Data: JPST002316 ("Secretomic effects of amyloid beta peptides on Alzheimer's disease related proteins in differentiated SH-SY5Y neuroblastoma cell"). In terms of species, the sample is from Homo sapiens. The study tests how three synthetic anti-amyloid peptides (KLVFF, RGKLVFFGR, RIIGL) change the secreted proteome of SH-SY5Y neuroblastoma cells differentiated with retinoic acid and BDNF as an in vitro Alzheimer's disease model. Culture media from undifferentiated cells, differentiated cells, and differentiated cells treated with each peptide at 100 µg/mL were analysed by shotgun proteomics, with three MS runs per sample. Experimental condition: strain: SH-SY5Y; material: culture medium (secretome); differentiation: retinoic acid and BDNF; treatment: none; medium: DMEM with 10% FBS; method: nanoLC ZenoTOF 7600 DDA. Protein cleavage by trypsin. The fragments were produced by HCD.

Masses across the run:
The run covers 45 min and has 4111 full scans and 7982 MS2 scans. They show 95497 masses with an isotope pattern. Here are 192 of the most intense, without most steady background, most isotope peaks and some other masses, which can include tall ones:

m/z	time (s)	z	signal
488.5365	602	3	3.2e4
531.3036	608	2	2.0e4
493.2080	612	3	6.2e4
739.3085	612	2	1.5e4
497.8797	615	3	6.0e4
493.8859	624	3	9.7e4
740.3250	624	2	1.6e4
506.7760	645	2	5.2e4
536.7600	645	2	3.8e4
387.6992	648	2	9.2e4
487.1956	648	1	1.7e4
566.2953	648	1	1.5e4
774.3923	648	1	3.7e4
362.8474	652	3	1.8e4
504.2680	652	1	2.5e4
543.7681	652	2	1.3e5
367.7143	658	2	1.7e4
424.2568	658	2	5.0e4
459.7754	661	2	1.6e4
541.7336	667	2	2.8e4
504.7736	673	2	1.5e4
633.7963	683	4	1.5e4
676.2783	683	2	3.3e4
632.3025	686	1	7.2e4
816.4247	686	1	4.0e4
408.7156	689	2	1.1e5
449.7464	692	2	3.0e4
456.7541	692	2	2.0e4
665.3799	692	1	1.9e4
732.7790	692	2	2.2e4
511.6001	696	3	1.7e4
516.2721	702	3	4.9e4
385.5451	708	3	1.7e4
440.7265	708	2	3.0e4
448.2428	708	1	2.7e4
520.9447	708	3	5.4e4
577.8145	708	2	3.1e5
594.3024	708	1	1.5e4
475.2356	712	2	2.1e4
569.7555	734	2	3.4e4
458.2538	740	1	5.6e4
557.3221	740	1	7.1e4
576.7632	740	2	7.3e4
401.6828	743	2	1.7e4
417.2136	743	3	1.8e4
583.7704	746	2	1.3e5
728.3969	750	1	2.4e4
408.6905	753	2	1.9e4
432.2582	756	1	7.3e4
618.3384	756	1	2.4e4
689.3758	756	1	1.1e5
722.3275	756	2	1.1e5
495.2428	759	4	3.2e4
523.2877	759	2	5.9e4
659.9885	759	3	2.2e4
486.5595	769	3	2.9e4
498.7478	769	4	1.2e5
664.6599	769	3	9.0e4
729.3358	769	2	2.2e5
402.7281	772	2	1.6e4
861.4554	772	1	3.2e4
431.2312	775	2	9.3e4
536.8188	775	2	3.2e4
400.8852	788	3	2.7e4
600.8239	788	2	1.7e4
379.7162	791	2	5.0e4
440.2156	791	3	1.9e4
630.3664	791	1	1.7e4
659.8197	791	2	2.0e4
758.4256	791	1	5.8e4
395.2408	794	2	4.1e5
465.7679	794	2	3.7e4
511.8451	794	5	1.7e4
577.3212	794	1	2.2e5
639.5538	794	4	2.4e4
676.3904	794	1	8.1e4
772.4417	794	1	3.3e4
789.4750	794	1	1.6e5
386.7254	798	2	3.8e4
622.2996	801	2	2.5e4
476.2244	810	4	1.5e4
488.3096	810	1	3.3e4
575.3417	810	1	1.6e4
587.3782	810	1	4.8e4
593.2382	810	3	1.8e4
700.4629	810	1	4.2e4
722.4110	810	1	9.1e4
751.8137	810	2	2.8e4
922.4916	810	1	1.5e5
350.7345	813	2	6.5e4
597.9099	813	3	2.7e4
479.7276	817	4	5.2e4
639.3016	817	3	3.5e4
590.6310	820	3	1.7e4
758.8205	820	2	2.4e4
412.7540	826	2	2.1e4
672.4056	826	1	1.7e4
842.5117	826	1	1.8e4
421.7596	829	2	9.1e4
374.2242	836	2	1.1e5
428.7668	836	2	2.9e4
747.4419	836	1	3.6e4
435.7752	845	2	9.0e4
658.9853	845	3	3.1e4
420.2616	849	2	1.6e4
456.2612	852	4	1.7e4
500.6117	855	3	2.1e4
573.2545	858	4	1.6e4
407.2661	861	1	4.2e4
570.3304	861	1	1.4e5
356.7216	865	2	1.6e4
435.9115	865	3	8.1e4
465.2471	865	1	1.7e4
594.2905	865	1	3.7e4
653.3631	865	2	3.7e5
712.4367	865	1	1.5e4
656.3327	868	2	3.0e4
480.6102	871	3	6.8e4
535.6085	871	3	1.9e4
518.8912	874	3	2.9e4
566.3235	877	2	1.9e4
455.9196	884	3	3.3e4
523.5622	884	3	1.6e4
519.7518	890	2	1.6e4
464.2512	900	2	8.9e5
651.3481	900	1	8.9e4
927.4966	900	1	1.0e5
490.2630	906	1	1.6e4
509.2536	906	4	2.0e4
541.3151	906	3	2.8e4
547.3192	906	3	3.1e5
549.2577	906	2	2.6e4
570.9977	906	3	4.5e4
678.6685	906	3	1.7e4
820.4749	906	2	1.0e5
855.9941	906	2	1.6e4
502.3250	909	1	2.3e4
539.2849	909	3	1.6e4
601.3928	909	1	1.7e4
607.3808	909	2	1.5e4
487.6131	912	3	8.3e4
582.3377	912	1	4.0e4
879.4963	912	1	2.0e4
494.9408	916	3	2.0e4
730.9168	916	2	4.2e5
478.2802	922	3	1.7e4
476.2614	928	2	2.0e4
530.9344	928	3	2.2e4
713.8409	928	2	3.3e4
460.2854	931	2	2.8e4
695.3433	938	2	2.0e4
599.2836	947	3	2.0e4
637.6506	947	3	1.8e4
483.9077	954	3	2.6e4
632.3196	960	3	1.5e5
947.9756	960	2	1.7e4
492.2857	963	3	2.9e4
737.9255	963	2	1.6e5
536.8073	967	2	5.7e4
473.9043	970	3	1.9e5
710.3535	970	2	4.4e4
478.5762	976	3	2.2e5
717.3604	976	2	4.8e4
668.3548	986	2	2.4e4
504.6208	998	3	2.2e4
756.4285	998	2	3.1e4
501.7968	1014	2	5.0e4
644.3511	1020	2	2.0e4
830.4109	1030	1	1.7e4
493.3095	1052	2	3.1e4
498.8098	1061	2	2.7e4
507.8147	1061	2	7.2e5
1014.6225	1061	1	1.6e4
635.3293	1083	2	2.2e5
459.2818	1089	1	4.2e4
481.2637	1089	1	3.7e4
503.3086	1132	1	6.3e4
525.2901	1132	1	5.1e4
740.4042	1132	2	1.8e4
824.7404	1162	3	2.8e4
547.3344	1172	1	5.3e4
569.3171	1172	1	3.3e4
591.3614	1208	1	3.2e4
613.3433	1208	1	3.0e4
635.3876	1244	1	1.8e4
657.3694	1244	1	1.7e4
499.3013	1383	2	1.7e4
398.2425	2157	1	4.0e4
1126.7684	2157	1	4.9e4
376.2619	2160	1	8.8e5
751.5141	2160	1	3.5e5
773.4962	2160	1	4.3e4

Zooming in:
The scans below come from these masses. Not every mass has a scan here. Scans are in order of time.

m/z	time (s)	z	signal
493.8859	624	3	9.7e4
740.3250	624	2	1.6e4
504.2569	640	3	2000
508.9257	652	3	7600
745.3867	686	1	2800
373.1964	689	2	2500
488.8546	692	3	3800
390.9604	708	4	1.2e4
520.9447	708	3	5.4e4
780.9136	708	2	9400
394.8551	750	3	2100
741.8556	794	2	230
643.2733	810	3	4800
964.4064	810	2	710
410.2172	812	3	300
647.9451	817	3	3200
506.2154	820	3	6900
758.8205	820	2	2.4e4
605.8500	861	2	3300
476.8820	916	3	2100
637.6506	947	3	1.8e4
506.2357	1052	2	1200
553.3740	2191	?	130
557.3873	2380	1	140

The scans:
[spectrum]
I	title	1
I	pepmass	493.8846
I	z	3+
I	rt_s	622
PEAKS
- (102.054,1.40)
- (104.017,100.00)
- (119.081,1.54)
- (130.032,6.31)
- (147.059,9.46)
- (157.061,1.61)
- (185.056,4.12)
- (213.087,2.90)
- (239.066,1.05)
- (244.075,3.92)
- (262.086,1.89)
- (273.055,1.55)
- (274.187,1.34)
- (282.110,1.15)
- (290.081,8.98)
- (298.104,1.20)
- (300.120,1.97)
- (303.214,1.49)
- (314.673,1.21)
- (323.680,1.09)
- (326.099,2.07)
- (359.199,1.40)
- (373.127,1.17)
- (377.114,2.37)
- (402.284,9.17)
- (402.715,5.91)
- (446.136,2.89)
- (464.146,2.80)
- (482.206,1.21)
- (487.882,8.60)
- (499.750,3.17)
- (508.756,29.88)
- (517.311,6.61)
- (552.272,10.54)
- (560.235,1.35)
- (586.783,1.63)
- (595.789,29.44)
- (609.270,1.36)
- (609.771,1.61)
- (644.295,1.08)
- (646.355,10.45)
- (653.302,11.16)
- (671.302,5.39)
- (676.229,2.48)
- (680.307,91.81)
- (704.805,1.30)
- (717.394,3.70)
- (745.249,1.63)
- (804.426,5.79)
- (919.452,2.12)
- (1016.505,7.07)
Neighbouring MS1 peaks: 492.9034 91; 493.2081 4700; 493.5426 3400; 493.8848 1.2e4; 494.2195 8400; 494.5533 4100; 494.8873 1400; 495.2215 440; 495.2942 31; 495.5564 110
Best candidate: C(pam)DSSPDSAEDVRK - 90%
Identified fragments: imm E at 102.054 | a1 at 147.059 | internal-PD at 213.087 | a2 at 262.086 | internal-SPD-H2O at 282.110 | b2 at 290.081 | internal-SPD at 300.120 | y2 at 303.214 | y5-H2O++ at 314.673 | y5++ at 323.680 | y6++ at 359.199 | b3 at 377.114 | y3 at 402.284 | y7++ at 402.715 | b4-H2O at 446.136 | b4 at 464.146 | precursor-H2O+++ at 487.882 | y9-H2O++ at 499.750 | y9++ at 508.756 | y4 at 517.311 | y10++ at 552.272 | y11-H2O++ at 586.783 | y11++ at 595.789 | y12-H2O++ at 644.295 | y5 at 646.355 | y12++ at 653.302 | b6 at 676.229 | y6 at 717.394 | b7-H2O at 745.249 | y7 at 804.426 | y8 at 919.452 | y9 at 1016.505

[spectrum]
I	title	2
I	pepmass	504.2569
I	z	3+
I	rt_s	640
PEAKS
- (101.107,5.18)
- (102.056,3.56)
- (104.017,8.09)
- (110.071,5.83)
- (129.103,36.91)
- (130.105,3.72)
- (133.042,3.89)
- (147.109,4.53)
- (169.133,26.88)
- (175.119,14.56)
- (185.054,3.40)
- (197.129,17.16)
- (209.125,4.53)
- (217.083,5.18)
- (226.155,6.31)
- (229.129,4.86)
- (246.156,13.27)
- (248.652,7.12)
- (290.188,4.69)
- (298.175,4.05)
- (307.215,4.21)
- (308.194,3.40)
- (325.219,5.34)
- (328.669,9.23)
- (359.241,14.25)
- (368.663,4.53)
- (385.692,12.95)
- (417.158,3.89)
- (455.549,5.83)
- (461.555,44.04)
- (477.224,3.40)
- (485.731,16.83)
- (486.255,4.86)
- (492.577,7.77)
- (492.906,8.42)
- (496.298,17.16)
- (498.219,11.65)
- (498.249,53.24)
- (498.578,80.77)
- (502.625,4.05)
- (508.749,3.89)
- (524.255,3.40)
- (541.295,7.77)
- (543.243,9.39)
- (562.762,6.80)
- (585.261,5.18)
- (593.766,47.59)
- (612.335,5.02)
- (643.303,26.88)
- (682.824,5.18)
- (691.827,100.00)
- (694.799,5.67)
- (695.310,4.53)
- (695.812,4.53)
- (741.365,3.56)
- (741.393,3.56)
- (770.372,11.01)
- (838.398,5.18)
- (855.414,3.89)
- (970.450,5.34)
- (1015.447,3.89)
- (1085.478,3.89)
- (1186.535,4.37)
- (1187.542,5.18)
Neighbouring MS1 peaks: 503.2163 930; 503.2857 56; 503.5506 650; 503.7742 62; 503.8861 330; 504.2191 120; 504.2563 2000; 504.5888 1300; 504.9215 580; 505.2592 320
Best candidate: KPVTDAENC(cam)HLAR - 90%
Identified fragments: a1 at 101.107 | imm E at 102.056 | imm H at 110.071 | imm C(cam) at 133.042 | internal-PV-CO at 169.133 | y1 at 175.119 | internal-PV at 197.129 | b2-NH3 at 209.125 | internal-TD at 217.083 | b2 at 226.155 | y2-NH3 at 229.129 | y2 at 246.156 | y4++ at 248.652 | internal-PVT at 298.175 | b3-H2O at 307.215 | b3-NH3 at 308.194 | b3 at 325.219 | y5++ at 328.669 | y3 at 359.241 | y6++ at 385.692 | internal-TDAE at 417.158 | y12+++ at 461.555 | y8-NH3++ at 477.224 | y8++ at 485.731 | y4 at 496.298 | precursor-H2O+++ at 498.249 | precursor-NH3+++ at 498.578 | b5 at 541.295 | y9++ at 543.243 | y10-NH3++ at 585.261 | y10++ at 593.766 | b6 at 612.335 | y11++ at 643.303 | y12-H2O++ at 682.824 | y12++ at 691.827 | b7 at 741.365 | y6 at 770.372 | b8-NH3 at 838.398 | b8 at 855.414 | y8 at 970.450 | b9 at 1015.447 | y9 at 1085.478 | y10 at 1186.535 | y10 13C at 1187.542

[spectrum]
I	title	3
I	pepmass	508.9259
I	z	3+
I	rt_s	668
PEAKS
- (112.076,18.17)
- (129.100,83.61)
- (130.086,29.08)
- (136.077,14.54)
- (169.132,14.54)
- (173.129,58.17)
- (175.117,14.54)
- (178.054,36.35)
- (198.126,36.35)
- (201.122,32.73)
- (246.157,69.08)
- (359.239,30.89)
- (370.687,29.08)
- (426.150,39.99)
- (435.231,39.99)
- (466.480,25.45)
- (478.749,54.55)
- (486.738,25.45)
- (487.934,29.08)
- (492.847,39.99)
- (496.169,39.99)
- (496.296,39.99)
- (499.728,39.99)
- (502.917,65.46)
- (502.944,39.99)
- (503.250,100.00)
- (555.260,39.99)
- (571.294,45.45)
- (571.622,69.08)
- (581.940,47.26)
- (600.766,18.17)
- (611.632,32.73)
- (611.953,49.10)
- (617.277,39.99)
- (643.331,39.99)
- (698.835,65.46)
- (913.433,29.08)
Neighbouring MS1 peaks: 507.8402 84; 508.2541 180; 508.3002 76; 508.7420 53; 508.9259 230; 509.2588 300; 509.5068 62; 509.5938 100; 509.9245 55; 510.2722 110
Against scan 2, this peptide measures about 14.01 Da heavier. The peaks in common include scan 2's y1, y2, y3 and y4. Moved by the same mass, divided by the ion's charge: that scan's y10++ to 600.766, y12++ to 698.835.
Best candidate: KPVTDAE(me)NC(cam)HLAR - 75% / KPVTD(me)AENC(cam)HLAR - 10%
Identified fragments, taking the likeliest candidate: y1 at 175.117 | y2 at 246.157 | y3 at 359.239 | y4 at 496.296 | precursor-H2O+++ at 502.917 | precursor-NH3+++ at 503.250 | y10++ at 600.766 | y12++ at 698.835 | y7 at 913.433

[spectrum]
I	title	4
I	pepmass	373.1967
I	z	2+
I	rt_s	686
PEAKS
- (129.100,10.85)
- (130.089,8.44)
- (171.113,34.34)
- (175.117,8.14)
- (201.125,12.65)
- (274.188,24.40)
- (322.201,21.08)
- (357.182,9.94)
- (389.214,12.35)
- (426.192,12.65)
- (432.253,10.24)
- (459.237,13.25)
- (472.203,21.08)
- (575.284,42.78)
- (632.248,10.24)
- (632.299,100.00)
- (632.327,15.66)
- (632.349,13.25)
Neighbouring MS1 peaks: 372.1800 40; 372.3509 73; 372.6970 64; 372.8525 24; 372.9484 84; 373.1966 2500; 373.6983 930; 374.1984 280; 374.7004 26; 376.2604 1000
Best candidate: LGGEDVR - 98%
Identified fragments: b2 at 171.113 | y1 at 175.117 | y2 at 274.188 | y3 at 389.214 | b5 at 472.203 | y5 at 575.284 | y6 at 632.299

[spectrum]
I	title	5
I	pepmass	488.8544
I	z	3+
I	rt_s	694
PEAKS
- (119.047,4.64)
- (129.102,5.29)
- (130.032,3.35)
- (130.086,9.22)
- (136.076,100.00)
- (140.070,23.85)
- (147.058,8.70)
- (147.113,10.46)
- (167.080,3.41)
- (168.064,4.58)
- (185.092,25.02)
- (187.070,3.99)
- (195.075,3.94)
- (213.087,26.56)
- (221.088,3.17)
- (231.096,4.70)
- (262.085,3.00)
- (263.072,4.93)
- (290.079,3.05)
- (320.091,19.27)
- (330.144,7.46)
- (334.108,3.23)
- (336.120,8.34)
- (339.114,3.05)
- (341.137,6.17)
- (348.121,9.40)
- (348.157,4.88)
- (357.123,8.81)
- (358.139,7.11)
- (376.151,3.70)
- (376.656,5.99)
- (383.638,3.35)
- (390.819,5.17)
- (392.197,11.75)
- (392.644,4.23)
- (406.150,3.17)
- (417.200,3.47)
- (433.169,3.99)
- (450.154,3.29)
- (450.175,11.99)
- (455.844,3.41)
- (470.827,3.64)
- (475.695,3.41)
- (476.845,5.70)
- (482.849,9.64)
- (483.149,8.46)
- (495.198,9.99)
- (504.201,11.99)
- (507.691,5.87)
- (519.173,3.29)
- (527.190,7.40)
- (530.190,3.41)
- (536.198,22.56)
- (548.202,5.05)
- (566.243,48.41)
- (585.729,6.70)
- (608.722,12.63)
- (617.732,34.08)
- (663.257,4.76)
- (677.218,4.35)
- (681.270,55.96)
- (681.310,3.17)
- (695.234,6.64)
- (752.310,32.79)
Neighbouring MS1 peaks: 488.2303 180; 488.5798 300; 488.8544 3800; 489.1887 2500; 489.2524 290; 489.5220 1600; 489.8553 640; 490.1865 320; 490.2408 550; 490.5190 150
Best candidate: ETYGEM(ox)ADC(cam)C(pam)AK - 40%
Identified fragments: y1-H2O at 129.102 | y1-NH3 at 130.086 | imm Y at 136.076 | y1 at 147.113 | b2-H2O at 213.087 | b2 at 231.096 | internal-GEM(ox) at 334.108 | internal-EM(ox)A at 348.121 | b3-H2O at 376.151 | y3 at 392.197 | b4-H2O at 433.169 | precursor-H2O+++ at 482.849 | y9-CH4SO++ at 504.201 | y8++ at 507.691 | y9-H2O++ at 527.190 | y9++ at 536.198 | y10-CH4SO++ at 585.729 | y10-H2O++ at 608.722 | y10++ at 617.732

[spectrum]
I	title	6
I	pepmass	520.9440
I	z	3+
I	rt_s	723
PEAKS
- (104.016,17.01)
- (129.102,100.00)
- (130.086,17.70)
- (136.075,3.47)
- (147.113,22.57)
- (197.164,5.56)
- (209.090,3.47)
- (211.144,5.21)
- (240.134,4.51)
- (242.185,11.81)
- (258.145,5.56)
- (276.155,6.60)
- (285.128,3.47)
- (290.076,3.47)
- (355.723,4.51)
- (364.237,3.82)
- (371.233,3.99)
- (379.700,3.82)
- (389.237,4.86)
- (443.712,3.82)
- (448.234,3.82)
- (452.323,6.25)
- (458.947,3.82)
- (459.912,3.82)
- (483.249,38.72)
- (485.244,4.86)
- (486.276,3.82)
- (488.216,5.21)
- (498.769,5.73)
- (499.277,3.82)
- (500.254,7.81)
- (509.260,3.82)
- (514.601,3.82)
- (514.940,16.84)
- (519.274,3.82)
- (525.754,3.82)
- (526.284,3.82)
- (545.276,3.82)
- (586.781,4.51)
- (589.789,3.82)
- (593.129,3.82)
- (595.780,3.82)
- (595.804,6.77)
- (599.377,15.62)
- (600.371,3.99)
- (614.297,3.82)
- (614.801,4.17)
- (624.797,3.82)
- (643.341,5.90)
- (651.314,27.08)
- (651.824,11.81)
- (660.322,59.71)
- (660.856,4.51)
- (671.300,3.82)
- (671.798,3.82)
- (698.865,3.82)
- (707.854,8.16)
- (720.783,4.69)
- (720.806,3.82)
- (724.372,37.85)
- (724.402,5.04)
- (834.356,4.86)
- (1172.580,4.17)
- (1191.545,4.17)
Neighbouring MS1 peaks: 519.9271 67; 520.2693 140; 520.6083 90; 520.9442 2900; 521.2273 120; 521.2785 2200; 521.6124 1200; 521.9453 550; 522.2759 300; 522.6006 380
Best candidate: LKEC(pam)C(cam)EKPLLEK - 90%
Identified fragments: y1-H2O at 129.102 | y1-NH3 at 130.086 | y1 at 147.113 | internal-PL at 211.144 | b2 at 242.185 | y2-H2O at 258.145 | y2 at 276.155 | y6-NH3++ at 355.723 | y6++ at 364.237 | b3 at 371.233 | y3 at 389.237 | internal-KPLL at 452.323 | y11+++ at 483.249 | y8-NH3++ at 500.254 | precursor-H2O+++ at 514.940 | b4 at 545.276 | y9++ at 595.804 | y5 at 599.377 | b10++ at 643.341 | y10-H2O++ at 651.314 | y10++ at 660.322 | b11-H2O++ at 698.865 | b11++ at 707.854 | y11++ at 724.372 | b6 at 834.356 | b9 at 1172.580

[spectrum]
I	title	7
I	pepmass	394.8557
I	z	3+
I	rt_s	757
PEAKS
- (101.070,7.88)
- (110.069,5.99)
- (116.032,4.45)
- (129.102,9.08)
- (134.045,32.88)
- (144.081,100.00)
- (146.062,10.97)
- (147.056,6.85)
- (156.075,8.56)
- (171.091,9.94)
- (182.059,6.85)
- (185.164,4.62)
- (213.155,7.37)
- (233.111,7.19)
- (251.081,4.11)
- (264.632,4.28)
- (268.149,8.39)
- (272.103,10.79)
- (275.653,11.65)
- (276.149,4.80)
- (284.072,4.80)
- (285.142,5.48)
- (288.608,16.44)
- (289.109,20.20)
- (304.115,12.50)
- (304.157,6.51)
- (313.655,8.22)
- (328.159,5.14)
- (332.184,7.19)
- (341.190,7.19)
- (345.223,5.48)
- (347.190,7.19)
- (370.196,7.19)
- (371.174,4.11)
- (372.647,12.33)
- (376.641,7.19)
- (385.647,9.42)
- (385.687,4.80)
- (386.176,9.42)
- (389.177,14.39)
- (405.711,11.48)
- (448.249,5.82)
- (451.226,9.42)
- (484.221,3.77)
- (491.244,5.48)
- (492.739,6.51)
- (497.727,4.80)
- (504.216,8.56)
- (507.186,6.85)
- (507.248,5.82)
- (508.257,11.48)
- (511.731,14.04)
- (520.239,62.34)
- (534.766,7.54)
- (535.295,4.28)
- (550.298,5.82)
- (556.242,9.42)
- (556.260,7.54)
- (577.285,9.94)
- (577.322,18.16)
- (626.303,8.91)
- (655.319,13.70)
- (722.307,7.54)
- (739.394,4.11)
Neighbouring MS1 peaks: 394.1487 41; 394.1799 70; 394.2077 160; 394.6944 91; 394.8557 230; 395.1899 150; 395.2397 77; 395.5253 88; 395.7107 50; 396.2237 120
Best candidate: not identified

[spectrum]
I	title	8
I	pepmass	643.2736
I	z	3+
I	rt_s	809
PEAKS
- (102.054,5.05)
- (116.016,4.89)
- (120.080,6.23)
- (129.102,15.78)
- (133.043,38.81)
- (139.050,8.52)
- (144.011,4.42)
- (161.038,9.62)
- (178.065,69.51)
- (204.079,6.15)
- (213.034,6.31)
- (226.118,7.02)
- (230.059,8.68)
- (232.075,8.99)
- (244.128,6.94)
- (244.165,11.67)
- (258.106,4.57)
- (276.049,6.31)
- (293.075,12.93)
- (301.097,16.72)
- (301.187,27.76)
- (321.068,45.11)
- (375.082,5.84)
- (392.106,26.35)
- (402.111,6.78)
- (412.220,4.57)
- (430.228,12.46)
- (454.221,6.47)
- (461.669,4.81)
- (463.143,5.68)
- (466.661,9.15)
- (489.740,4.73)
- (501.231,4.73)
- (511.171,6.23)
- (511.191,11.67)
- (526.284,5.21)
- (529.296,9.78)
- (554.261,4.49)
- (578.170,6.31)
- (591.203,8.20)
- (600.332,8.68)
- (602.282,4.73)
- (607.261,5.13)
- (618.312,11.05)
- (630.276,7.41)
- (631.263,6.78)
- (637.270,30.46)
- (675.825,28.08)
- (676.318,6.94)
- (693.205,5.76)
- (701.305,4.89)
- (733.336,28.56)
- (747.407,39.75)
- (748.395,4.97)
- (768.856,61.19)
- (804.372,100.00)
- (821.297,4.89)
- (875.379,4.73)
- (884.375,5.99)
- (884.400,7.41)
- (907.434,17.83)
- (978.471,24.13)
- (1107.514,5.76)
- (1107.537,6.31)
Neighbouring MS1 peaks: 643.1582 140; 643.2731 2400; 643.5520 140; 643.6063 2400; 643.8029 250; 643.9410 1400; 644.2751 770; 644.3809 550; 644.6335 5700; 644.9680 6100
Best candidate: C(cam)C(cam)AADDKEAC(cam)FAVEGPK - 99%
Identified fragments: imm E at 102.054 | imm F at 120.080 | y1-H2O at 129.102 | a1 at 133.043 | internal-C(cam)A-CO at 204.079 | internal-C(cam)A at 232.075 | internal-DK at 244.128 | y2 at 244.165 | internal-AAD at 258.106 | a2 at 293.075 | y3 at 301.187 | b2 at 321.068 | b3 at 392.106 | y4-H2O at 412.220 | y4 at 430.228 | y8++ at 454.221 | b4 at 463.143 | b8-H2O++ at 466.661 | y9++ at 489.740 | b9++ at 511.191 | y5 at 529.296 | y10++ at 554.261 | b5 at 578.170 | b10++ at 591.203 | y6 at 600.332 | y11++ at 618.312 | precursor-H2O+++ at 637.270 | y12++ at 675.825 | b6 at 693.205 | y13++ at 733.336 | y7 at 747.407 | y14++ at 768.856 | y15++ at 804.372 | b7 at 821.297 | y16-H2O++ at 875.379 | y16++ at 884.400 | y8 at 907.434 | y9 at 978.471 | y10 at 1107.514

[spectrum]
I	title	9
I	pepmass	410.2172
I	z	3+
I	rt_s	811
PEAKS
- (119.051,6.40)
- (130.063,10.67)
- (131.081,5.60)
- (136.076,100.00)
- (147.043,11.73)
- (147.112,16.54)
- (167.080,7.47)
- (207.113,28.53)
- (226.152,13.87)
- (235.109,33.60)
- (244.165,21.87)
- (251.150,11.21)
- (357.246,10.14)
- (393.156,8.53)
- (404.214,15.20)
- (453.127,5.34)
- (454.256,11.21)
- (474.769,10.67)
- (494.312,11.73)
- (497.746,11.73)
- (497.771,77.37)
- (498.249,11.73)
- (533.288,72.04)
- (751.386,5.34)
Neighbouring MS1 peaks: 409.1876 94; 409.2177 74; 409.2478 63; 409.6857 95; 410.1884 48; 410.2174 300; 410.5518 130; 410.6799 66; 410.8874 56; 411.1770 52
Best candidate: YASS(fo)ANLHLPK - 75% / YAS(fo)SANLHLPK - 10%
Identified fragments, taking the likeliest candidate: imm Y at 136.076 | y1 at 147.112 | a2 at 207.113 | b2 at 235.109 | y2 at 244.165 | internal-LH at 251.150 | y3 at 357.246 | precursor-H2O+++ at 404.214 | y8++ at 454.256 | y4 at 494.312 | y9++ at 497.771 | y10++ at 533.288

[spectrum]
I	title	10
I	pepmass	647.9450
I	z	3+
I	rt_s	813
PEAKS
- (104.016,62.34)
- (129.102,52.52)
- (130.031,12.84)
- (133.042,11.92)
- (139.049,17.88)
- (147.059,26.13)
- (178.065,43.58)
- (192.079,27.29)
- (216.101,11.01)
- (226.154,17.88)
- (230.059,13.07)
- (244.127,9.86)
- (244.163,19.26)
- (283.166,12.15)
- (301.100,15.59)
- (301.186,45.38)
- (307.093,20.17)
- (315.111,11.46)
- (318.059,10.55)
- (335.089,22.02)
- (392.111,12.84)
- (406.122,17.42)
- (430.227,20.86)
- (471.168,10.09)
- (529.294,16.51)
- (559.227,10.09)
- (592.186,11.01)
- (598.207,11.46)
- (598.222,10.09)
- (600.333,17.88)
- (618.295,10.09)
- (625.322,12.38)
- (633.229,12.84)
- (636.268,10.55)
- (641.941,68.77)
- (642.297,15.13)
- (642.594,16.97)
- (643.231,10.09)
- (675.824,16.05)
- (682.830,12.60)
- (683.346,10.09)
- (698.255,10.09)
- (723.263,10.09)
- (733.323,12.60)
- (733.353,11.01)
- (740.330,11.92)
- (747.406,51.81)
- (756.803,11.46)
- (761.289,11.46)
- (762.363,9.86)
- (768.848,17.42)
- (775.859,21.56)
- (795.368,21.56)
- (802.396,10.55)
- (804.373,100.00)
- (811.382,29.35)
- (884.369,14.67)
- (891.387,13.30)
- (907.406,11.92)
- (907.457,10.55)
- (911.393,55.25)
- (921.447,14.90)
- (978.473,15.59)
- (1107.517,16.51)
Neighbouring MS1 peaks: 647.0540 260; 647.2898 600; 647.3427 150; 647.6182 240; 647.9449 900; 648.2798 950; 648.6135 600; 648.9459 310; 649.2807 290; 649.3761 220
Compared with scan 8, the neutral mass is about 14.01 Da heavier. The peaks in common include that scan's y3, y4, y5, y6, y7, y9, y10 and y12++. Shifted by that mass, divided by the ion's charge: scan 8's b5 to 592.186, b10++ to 598.207, y13++ to 740.330, y14++ to 775.859, y15++ to 811.382.
Best candidate: C(cam)C(cam)AAD(me)DKEAC(cam)FAVEGPK - 65% / C(cam)C(cam)AADD(me)KEAC(cam)FAVEGPK - 10% / C(cam)C(cam)AADDK(me)EAC(cam)FAVEGPK - 10%
Identified fragments, taking the likeliest candidate: y1-H2O at 129.102 | a1 at 133.042 | y2-H2O at 226.154 | y2 at 244.163 | y3 at 301.186 | b3 at 392.111 | y4 at 430.227 | y5 at 529.294 | b5 at 592.186 | b10++ at 598.207 | y6 at 600.333 | precursor-H2O+++ at 641.941 | y12++ at 675.824 | b12-H2O++ at 698.255 | y13++ at 740.330 | y7 at 747.406 | b13++ at 756.803 | y14++ at 775.859 | y15++ at 811.382 | y16++ at 891.387 | y9 at 978.473 | y10 at 1107.517

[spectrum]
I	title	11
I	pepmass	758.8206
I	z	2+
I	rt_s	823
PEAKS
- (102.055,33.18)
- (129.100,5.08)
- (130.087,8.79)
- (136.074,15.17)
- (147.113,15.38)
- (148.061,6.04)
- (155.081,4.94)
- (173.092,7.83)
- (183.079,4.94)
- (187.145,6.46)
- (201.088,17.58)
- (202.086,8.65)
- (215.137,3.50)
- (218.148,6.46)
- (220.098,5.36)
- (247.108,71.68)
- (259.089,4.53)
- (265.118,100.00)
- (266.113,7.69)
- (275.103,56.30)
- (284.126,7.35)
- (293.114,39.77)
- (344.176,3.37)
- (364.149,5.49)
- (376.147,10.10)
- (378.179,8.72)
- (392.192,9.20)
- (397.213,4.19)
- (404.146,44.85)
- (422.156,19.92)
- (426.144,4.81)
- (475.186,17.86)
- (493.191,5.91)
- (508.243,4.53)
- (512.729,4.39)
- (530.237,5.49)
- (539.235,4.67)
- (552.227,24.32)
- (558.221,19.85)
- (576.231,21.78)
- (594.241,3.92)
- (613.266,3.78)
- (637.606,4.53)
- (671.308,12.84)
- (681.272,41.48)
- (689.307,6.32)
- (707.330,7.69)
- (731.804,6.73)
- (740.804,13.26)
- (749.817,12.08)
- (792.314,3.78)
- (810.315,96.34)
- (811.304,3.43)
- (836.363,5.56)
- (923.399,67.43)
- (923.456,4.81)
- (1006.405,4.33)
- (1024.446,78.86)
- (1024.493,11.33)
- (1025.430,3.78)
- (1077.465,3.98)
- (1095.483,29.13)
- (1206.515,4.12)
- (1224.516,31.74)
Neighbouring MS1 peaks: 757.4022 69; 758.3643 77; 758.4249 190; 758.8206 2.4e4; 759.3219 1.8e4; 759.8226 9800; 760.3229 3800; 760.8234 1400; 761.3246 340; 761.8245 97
Best candidate: EYEATLEEC(cam)C(pam)AK - 90%
Identified fragments: a1 at 102.055 | y1-NH3 at 130.087 | imm Y at 136.074 | y1 at 147.113 | internal-AT-H2O at 155.081 | internal-AT at 173.092 | internal-EA at 201.088 | y2 at 218.148 | a2 at 265.118 | b2-H2O at 275.103 | b2 at 293.114 | internal-YEA at 364.149 | y3 at 392.192 | b3-H2O at 404.146 | b3 at 422.156 | b4-H2O at 475.186 | b4 at 493.191 | y8++ at 512.729 | y9-H2O++ at 539.235 | y4 at 552.227 | b5-H2O at 576.231 | b5 at 594.241 | y5 at 681.272 | b6-H2O at 689.307 | b6 at 707.330 | precursor-H2O++ at 749.817 | y6 at 810.315 | b7 at 836.363 | y7 at 923.399 | y8 at 1024.446 | y9-H2O at 1077.465 | y9 at 1095.483 | y10-H2O at 1206.515 | y10 at 1224.516

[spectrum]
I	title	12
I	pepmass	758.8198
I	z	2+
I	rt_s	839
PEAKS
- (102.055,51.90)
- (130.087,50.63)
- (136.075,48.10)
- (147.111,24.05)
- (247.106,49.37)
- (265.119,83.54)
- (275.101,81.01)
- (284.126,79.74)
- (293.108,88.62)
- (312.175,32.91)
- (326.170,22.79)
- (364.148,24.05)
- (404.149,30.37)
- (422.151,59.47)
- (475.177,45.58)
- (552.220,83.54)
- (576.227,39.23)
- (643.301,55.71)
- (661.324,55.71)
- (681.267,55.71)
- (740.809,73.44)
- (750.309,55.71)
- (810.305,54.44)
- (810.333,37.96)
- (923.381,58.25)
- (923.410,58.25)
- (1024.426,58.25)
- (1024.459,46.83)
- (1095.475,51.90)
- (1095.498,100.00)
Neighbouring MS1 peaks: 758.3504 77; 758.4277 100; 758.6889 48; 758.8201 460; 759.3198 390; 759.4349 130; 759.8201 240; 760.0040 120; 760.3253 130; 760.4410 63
The same precursor as scan 11 and at about the same time. A modification may sit on another residue here, which would move the fragments between the two sites. Recurring here: that scan's b3, y1, y4, y5, y6, y7, y8 and y9.
Best candidate: EYEATLEEC(pam)C(cam)AK - 75%
Identified fragments: a1 at 102.055 | y1-NH3 at 130.087 | imm Y at 136.075 | y1 at 147.111 | a2 at 265.119 | b2-H2O at 275.101 | b2 at 293.108 | internal-YEA at 364.148 | b3-H2O at 404.149 | b3 at 422.151 | b4-H2O at 475.177 | y4 at 552.220 | b5-H2O at 576.227 | y5 at 681.267 | precursor-NH3++ at 750.309 | y6 at 810.305 | y7 at 923.410 | y8 at 1024.459 | y9 at 1095.475

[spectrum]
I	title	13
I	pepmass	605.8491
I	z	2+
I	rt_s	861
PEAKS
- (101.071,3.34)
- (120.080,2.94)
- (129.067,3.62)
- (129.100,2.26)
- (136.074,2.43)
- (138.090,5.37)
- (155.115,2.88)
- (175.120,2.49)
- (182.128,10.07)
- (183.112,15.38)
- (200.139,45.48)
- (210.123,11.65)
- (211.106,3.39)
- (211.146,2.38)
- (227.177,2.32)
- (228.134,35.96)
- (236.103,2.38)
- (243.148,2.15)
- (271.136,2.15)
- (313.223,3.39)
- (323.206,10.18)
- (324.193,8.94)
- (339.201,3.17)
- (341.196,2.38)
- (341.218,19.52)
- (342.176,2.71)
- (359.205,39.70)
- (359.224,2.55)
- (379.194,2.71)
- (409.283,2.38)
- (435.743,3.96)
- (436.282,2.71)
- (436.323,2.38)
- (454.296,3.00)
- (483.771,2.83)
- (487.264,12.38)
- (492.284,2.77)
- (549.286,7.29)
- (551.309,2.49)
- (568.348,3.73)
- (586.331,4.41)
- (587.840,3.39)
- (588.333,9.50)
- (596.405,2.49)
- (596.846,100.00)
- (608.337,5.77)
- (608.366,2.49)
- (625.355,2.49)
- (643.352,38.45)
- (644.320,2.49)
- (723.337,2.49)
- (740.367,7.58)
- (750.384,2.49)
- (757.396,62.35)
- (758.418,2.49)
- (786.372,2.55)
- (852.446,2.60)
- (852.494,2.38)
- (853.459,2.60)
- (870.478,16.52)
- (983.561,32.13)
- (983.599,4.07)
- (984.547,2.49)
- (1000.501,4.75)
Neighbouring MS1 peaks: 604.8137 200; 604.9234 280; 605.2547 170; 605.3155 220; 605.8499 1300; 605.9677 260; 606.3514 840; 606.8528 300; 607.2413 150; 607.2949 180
Best candidate: QVLLNGVQPSR - 99%
Identified fragments: a1 at 101.071 | y1 at 175.120 | a2 at 200.139 | b2-H2O at 210.123 | b2-NH3 at 211.106 | internal-LL at 227.177 | b2 at 228.134 | a3 at 313.223 | b3-H2O at 323.206 | b3-NH3 at 324.193 | y3-H2O at 341.196 | b3 at 341.218 | y3-NH3 at 342.176 | y3 at 359.205 | y8++ at 435.743 | b4 at 454.296 | y9-NH3++ at 483.771 | y4 at 487.264 | y9++ at 492.284 | b5 at 568.348 | y5 at 586.331 | precursor-H2O++ at 596.846 | b6-NH3 at 608.337 | y6 at 643.352 | y7-NH3 at 740.367 | y7 at 757.396 | b8 at 852.494 | y8-NH3 at 853.459 | y8 at 870.478 | y9 at 983.561

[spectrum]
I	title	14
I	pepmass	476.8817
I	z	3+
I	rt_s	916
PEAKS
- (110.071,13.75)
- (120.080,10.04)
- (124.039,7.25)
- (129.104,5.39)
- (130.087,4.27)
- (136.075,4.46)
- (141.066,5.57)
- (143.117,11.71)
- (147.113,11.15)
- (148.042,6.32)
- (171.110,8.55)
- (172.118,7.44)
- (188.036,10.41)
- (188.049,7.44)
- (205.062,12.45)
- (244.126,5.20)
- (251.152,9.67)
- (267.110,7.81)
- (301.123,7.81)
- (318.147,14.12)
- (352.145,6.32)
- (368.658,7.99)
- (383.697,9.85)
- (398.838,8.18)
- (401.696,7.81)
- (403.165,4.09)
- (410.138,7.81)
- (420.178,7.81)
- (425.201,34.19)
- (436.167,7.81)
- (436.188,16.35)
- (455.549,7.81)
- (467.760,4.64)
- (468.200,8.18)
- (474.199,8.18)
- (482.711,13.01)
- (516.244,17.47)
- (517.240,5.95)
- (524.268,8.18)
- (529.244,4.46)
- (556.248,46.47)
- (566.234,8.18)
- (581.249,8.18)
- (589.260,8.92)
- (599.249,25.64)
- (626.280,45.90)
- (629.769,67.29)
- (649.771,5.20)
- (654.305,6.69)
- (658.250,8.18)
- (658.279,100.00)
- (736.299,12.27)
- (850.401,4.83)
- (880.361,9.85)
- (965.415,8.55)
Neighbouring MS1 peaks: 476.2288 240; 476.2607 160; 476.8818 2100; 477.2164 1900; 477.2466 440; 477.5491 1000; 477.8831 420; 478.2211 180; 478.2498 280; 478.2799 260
Best candidate: no confident match

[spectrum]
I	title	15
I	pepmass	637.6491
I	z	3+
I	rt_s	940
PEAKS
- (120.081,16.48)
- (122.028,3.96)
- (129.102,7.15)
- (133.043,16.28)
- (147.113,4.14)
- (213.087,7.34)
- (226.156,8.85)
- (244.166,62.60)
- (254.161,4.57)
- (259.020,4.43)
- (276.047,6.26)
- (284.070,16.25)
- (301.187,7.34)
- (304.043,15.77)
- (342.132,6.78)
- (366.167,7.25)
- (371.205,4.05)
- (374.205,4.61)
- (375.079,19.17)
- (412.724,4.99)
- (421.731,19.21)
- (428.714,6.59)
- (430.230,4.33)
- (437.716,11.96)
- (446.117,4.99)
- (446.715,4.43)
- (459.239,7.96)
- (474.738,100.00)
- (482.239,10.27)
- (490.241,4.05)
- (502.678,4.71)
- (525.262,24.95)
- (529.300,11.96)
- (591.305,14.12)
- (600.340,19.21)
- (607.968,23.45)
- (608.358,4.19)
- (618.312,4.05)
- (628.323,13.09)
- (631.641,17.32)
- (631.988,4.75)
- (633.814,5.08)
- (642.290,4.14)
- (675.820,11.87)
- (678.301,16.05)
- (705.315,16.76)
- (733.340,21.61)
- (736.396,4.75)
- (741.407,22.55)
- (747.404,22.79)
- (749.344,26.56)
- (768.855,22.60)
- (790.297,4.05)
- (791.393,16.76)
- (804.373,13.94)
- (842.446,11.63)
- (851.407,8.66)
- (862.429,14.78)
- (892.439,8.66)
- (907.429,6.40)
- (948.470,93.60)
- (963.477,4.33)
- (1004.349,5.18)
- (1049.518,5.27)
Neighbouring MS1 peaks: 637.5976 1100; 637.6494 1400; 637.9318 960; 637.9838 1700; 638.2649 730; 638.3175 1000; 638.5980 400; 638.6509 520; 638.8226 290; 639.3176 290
Best candidate: KE(cam)TAIFGSC(cam)M(ox)PALSTPK - 20% / K(cam)ETAIFGSC(cam)M(ox)PALSTPK - 10%
Identified fragments, taking the likeliest candidate: imm F at 120.081 | y1-H2O at 129.102 | imm C(cam) at 133.043 | y1 at 147.113 | y2-H2O at 226.156 | y2 at 244.166 | b6++ at 374.205 | y8-H2O++ at 421.731 | b8-NH3++ at 437.716 | b5 at 600.340 | precursor-H2O+++ at 631.641 | b6 at 747.404 | y8-H2O at 842.446

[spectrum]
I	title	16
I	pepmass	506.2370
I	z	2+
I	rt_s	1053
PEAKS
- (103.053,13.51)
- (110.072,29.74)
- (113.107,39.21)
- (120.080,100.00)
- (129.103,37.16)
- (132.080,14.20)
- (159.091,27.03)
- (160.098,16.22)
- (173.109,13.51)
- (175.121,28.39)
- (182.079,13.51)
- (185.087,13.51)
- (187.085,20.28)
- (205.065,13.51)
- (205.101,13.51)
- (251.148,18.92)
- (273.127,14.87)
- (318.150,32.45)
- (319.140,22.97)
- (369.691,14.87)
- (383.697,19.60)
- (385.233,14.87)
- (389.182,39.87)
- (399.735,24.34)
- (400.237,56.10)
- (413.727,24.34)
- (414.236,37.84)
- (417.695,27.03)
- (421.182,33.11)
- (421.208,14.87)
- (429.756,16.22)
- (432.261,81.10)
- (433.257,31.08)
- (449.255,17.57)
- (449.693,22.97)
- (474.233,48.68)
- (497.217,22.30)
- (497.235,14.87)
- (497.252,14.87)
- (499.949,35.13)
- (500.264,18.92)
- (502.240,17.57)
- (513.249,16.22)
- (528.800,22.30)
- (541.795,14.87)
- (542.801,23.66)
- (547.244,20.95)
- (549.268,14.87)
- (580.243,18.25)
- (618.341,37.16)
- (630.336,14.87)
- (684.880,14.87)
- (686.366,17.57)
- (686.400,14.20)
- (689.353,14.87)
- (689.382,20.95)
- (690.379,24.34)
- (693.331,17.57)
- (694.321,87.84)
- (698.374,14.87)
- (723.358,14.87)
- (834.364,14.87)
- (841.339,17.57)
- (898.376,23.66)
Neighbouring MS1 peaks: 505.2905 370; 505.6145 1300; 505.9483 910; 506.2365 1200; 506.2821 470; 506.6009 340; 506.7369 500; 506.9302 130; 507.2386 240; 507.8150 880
Best candidate: LGM(ox)FDLHY - 99%
Identified fragments: imm H at 110.072 | imm F at 120.080 | y1 at 182.079 | b3 at 318.150 | y2 at 319.140 | y6-CH4SO++ at 389.182 | y7-CH4SO++ at 417.695 | y6++ at 421.182 | y7++ at 449.693 | precursor-CH4SO++ at 474.233 | precursor-H2O++ at 497.235 | internal-FDLH at 513.249 | y4 at 547.244 | b5 at 580.243 | b6 at 693.331 | y5 at 694.321 | y6 at 841.339 | y7 at 898.376

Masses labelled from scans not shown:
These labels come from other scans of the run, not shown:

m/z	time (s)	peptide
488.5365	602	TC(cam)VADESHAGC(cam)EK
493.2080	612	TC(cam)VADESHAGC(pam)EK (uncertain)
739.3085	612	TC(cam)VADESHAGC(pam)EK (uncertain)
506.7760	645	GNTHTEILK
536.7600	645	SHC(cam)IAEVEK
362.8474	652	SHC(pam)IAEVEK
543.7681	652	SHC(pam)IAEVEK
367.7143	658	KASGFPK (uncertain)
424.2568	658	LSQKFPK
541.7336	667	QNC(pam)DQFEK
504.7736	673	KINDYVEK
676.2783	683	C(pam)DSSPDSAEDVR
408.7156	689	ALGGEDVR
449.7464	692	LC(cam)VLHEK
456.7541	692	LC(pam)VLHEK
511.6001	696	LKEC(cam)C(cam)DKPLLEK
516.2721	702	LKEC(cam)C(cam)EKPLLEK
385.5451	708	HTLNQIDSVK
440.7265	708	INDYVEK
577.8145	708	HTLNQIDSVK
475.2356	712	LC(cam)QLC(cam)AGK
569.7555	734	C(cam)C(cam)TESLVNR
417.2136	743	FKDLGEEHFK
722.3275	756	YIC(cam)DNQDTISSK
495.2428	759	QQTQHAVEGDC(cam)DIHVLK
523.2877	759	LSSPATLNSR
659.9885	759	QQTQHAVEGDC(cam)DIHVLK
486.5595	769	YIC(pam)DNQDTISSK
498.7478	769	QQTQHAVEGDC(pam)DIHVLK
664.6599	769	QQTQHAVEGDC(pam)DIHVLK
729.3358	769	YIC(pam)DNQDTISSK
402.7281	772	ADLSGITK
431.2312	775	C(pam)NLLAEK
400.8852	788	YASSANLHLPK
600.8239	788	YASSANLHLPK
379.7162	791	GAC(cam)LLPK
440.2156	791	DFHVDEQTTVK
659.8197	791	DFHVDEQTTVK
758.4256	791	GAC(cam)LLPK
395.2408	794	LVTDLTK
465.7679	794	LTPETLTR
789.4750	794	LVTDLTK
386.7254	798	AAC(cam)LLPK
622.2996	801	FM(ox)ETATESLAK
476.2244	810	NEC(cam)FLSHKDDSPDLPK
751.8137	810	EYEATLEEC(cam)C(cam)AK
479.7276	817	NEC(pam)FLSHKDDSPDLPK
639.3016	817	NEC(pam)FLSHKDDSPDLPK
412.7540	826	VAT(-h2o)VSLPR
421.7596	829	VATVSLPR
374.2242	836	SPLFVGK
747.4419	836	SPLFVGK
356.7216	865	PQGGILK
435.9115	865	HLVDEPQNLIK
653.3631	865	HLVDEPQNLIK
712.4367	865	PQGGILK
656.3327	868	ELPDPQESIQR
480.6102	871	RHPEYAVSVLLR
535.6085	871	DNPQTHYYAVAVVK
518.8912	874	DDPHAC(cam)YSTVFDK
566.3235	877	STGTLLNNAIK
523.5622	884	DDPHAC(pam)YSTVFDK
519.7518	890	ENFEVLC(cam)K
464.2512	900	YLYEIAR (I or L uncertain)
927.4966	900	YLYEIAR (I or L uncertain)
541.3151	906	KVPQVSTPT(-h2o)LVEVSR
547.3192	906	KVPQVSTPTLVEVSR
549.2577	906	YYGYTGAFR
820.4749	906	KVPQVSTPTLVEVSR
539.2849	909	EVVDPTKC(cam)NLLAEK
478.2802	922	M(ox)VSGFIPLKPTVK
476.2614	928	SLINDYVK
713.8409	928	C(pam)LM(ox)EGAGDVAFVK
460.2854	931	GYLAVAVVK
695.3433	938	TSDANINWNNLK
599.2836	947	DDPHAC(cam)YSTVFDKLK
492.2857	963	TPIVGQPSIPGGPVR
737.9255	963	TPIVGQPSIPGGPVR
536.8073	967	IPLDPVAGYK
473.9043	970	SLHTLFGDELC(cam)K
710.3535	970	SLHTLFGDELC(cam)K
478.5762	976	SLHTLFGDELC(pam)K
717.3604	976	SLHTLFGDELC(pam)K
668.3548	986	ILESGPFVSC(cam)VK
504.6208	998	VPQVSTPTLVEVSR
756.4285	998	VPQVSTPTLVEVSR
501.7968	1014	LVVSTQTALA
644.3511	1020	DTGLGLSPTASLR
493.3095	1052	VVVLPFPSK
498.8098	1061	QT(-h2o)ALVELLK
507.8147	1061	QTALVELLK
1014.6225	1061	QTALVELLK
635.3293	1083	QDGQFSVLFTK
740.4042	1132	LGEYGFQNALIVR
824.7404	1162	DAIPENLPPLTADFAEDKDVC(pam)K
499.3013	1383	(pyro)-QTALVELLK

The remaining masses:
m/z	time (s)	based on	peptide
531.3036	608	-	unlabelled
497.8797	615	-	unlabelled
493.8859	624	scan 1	C(pam)DSSPDSAEDVRK
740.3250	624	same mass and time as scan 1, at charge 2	C(pam)DSSPDSAEDVRK
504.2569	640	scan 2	KPVTDAENC(cam)HLAR
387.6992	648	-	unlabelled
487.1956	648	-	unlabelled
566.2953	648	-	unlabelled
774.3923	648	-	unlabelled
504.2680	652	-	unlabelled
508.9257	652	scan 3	KPVTDAE(me)NC(cam)HLAR (site uncertain)
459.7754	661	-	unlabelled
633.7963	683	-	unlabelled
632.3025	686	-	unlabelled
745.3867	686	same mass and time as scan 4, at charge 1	LGGEDVR
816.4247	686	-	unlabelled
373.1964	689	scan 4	LGGEDVR
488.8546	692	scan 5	ETYGEM(ox)ADC(cam)C(pam)AK (only a guess)
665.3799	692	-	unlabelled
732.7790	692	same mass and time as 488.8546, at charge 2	ETYGEM(ox)ADC(cam)C(pam)AK (only a guess)
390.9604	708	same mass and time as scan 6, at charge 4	LKEC(pam)C(cam)EKPLLEK
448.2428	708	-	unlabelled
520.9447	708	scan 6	LKEC(pam)C(cam)EKPLLEK
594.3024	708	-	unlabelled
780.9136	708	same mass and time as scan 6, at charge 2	LKEC(pam)C(cam)EKPLLEK
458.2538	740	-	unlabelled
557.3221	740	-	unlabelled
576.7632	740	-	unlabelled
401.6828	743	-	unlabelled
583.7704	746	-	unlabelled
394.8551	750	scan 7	unlabelled
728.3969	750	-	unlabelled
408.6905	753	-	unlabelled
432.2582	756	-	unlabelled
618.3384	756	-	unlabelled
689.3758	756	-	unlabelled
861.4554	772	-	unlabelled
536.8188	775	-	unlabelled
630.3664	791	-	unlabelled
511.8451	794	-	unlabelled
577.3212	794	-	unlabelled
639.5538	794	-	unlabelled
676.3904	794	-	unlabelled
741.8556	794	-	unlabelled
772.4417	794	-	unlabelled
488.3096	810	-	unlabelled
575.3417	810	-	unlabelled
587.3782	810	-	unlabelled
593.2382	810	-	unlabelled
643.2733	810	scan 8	C(cam)C(cam)AADDKEAC(cam)FAVEGPK
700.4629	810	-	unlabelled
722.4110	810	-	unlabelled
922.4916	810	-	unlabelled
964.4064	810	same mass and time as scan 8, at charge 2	C(cam)C(cam)AADDKEAC(cam)FAVEGPK
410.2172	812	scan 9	YASS(fo)ANLHLPK (site uncertain)
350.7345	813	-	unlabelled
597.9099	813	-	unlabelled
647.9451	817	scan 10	C(cam)C(cam)AAD(me)DKEAC(cam)FAVEGPK (site uncertain)
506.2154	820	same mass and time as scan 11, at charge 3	EYEATLEEC(cam)C(pam)AK
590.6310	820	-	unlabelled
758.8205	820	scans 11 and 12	EYEATLEEC(cam)C(pam)AK
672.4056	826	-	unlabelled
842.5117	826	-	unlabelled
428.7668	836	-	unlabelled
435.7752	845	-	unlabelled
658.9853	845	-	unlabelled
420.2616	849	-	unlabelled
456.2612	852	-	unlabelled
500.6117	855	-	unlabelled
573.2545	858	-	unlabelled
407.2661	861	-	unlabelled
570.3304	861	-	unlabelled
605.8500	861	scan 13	QVLLNGVQPSR
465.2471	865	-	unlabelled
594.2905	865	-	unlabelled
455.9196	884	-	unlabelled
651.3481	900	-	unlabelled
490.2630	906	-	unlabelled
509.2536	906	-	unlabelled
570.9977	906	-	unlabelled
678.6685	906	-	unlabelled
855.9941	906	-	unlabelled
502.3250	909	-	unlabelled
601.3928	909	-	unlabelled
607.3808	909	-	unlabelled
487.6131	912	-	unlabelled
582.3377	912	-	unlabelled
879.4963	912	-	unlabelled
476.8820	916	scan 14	unlabelled
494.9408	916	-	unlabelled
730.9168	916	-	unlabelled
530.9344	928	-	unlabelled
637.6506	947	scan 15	KE(cam)TAIFGSC(cam)M(ox)PALSTPK (only a guess)
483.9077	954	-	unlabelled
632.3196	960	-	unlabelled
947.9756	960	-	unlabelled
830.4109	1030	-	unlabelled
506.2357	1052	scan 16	LGM(ox)FDLHY
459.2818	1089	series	likely a PEG-type polymer or detergent, one of a series 44.026 Da apart in neutral mass
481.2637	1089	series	likely a PEG-type polymer or detergent, one of a series 44.026 Da apart in neutral mass
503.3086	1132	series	likely a PEG-type polymer or detergent, one of a series 44.026 Da apart in neutral mass
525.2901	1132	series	likely a PEG-type polymer or detergent, one of a series 44.026 Da apart in neutral mass
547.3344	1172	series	likely a PEG-type polymer or detergent, one of a series 44.026 Da apart in neutral mass
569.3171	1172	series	likely a PEG-type polymer or detergent, one of a series 44.026 Da apart in neutral mass
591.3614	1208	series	likely a PEG-type polymer or detergent, one of a series 44.026 Da apart in neutral mass
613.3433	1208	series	likely a PEG-type polymer or detergent, one of a series 44.026 Da apart in neutral mass
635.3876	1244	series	likely a PEG-type polymer or detergent, one of a series 44.026 Da apart in neutral mass
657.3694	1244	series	likely a PEG-type polymer or detergent, one of a series 44.026 Da apart in neutral mass
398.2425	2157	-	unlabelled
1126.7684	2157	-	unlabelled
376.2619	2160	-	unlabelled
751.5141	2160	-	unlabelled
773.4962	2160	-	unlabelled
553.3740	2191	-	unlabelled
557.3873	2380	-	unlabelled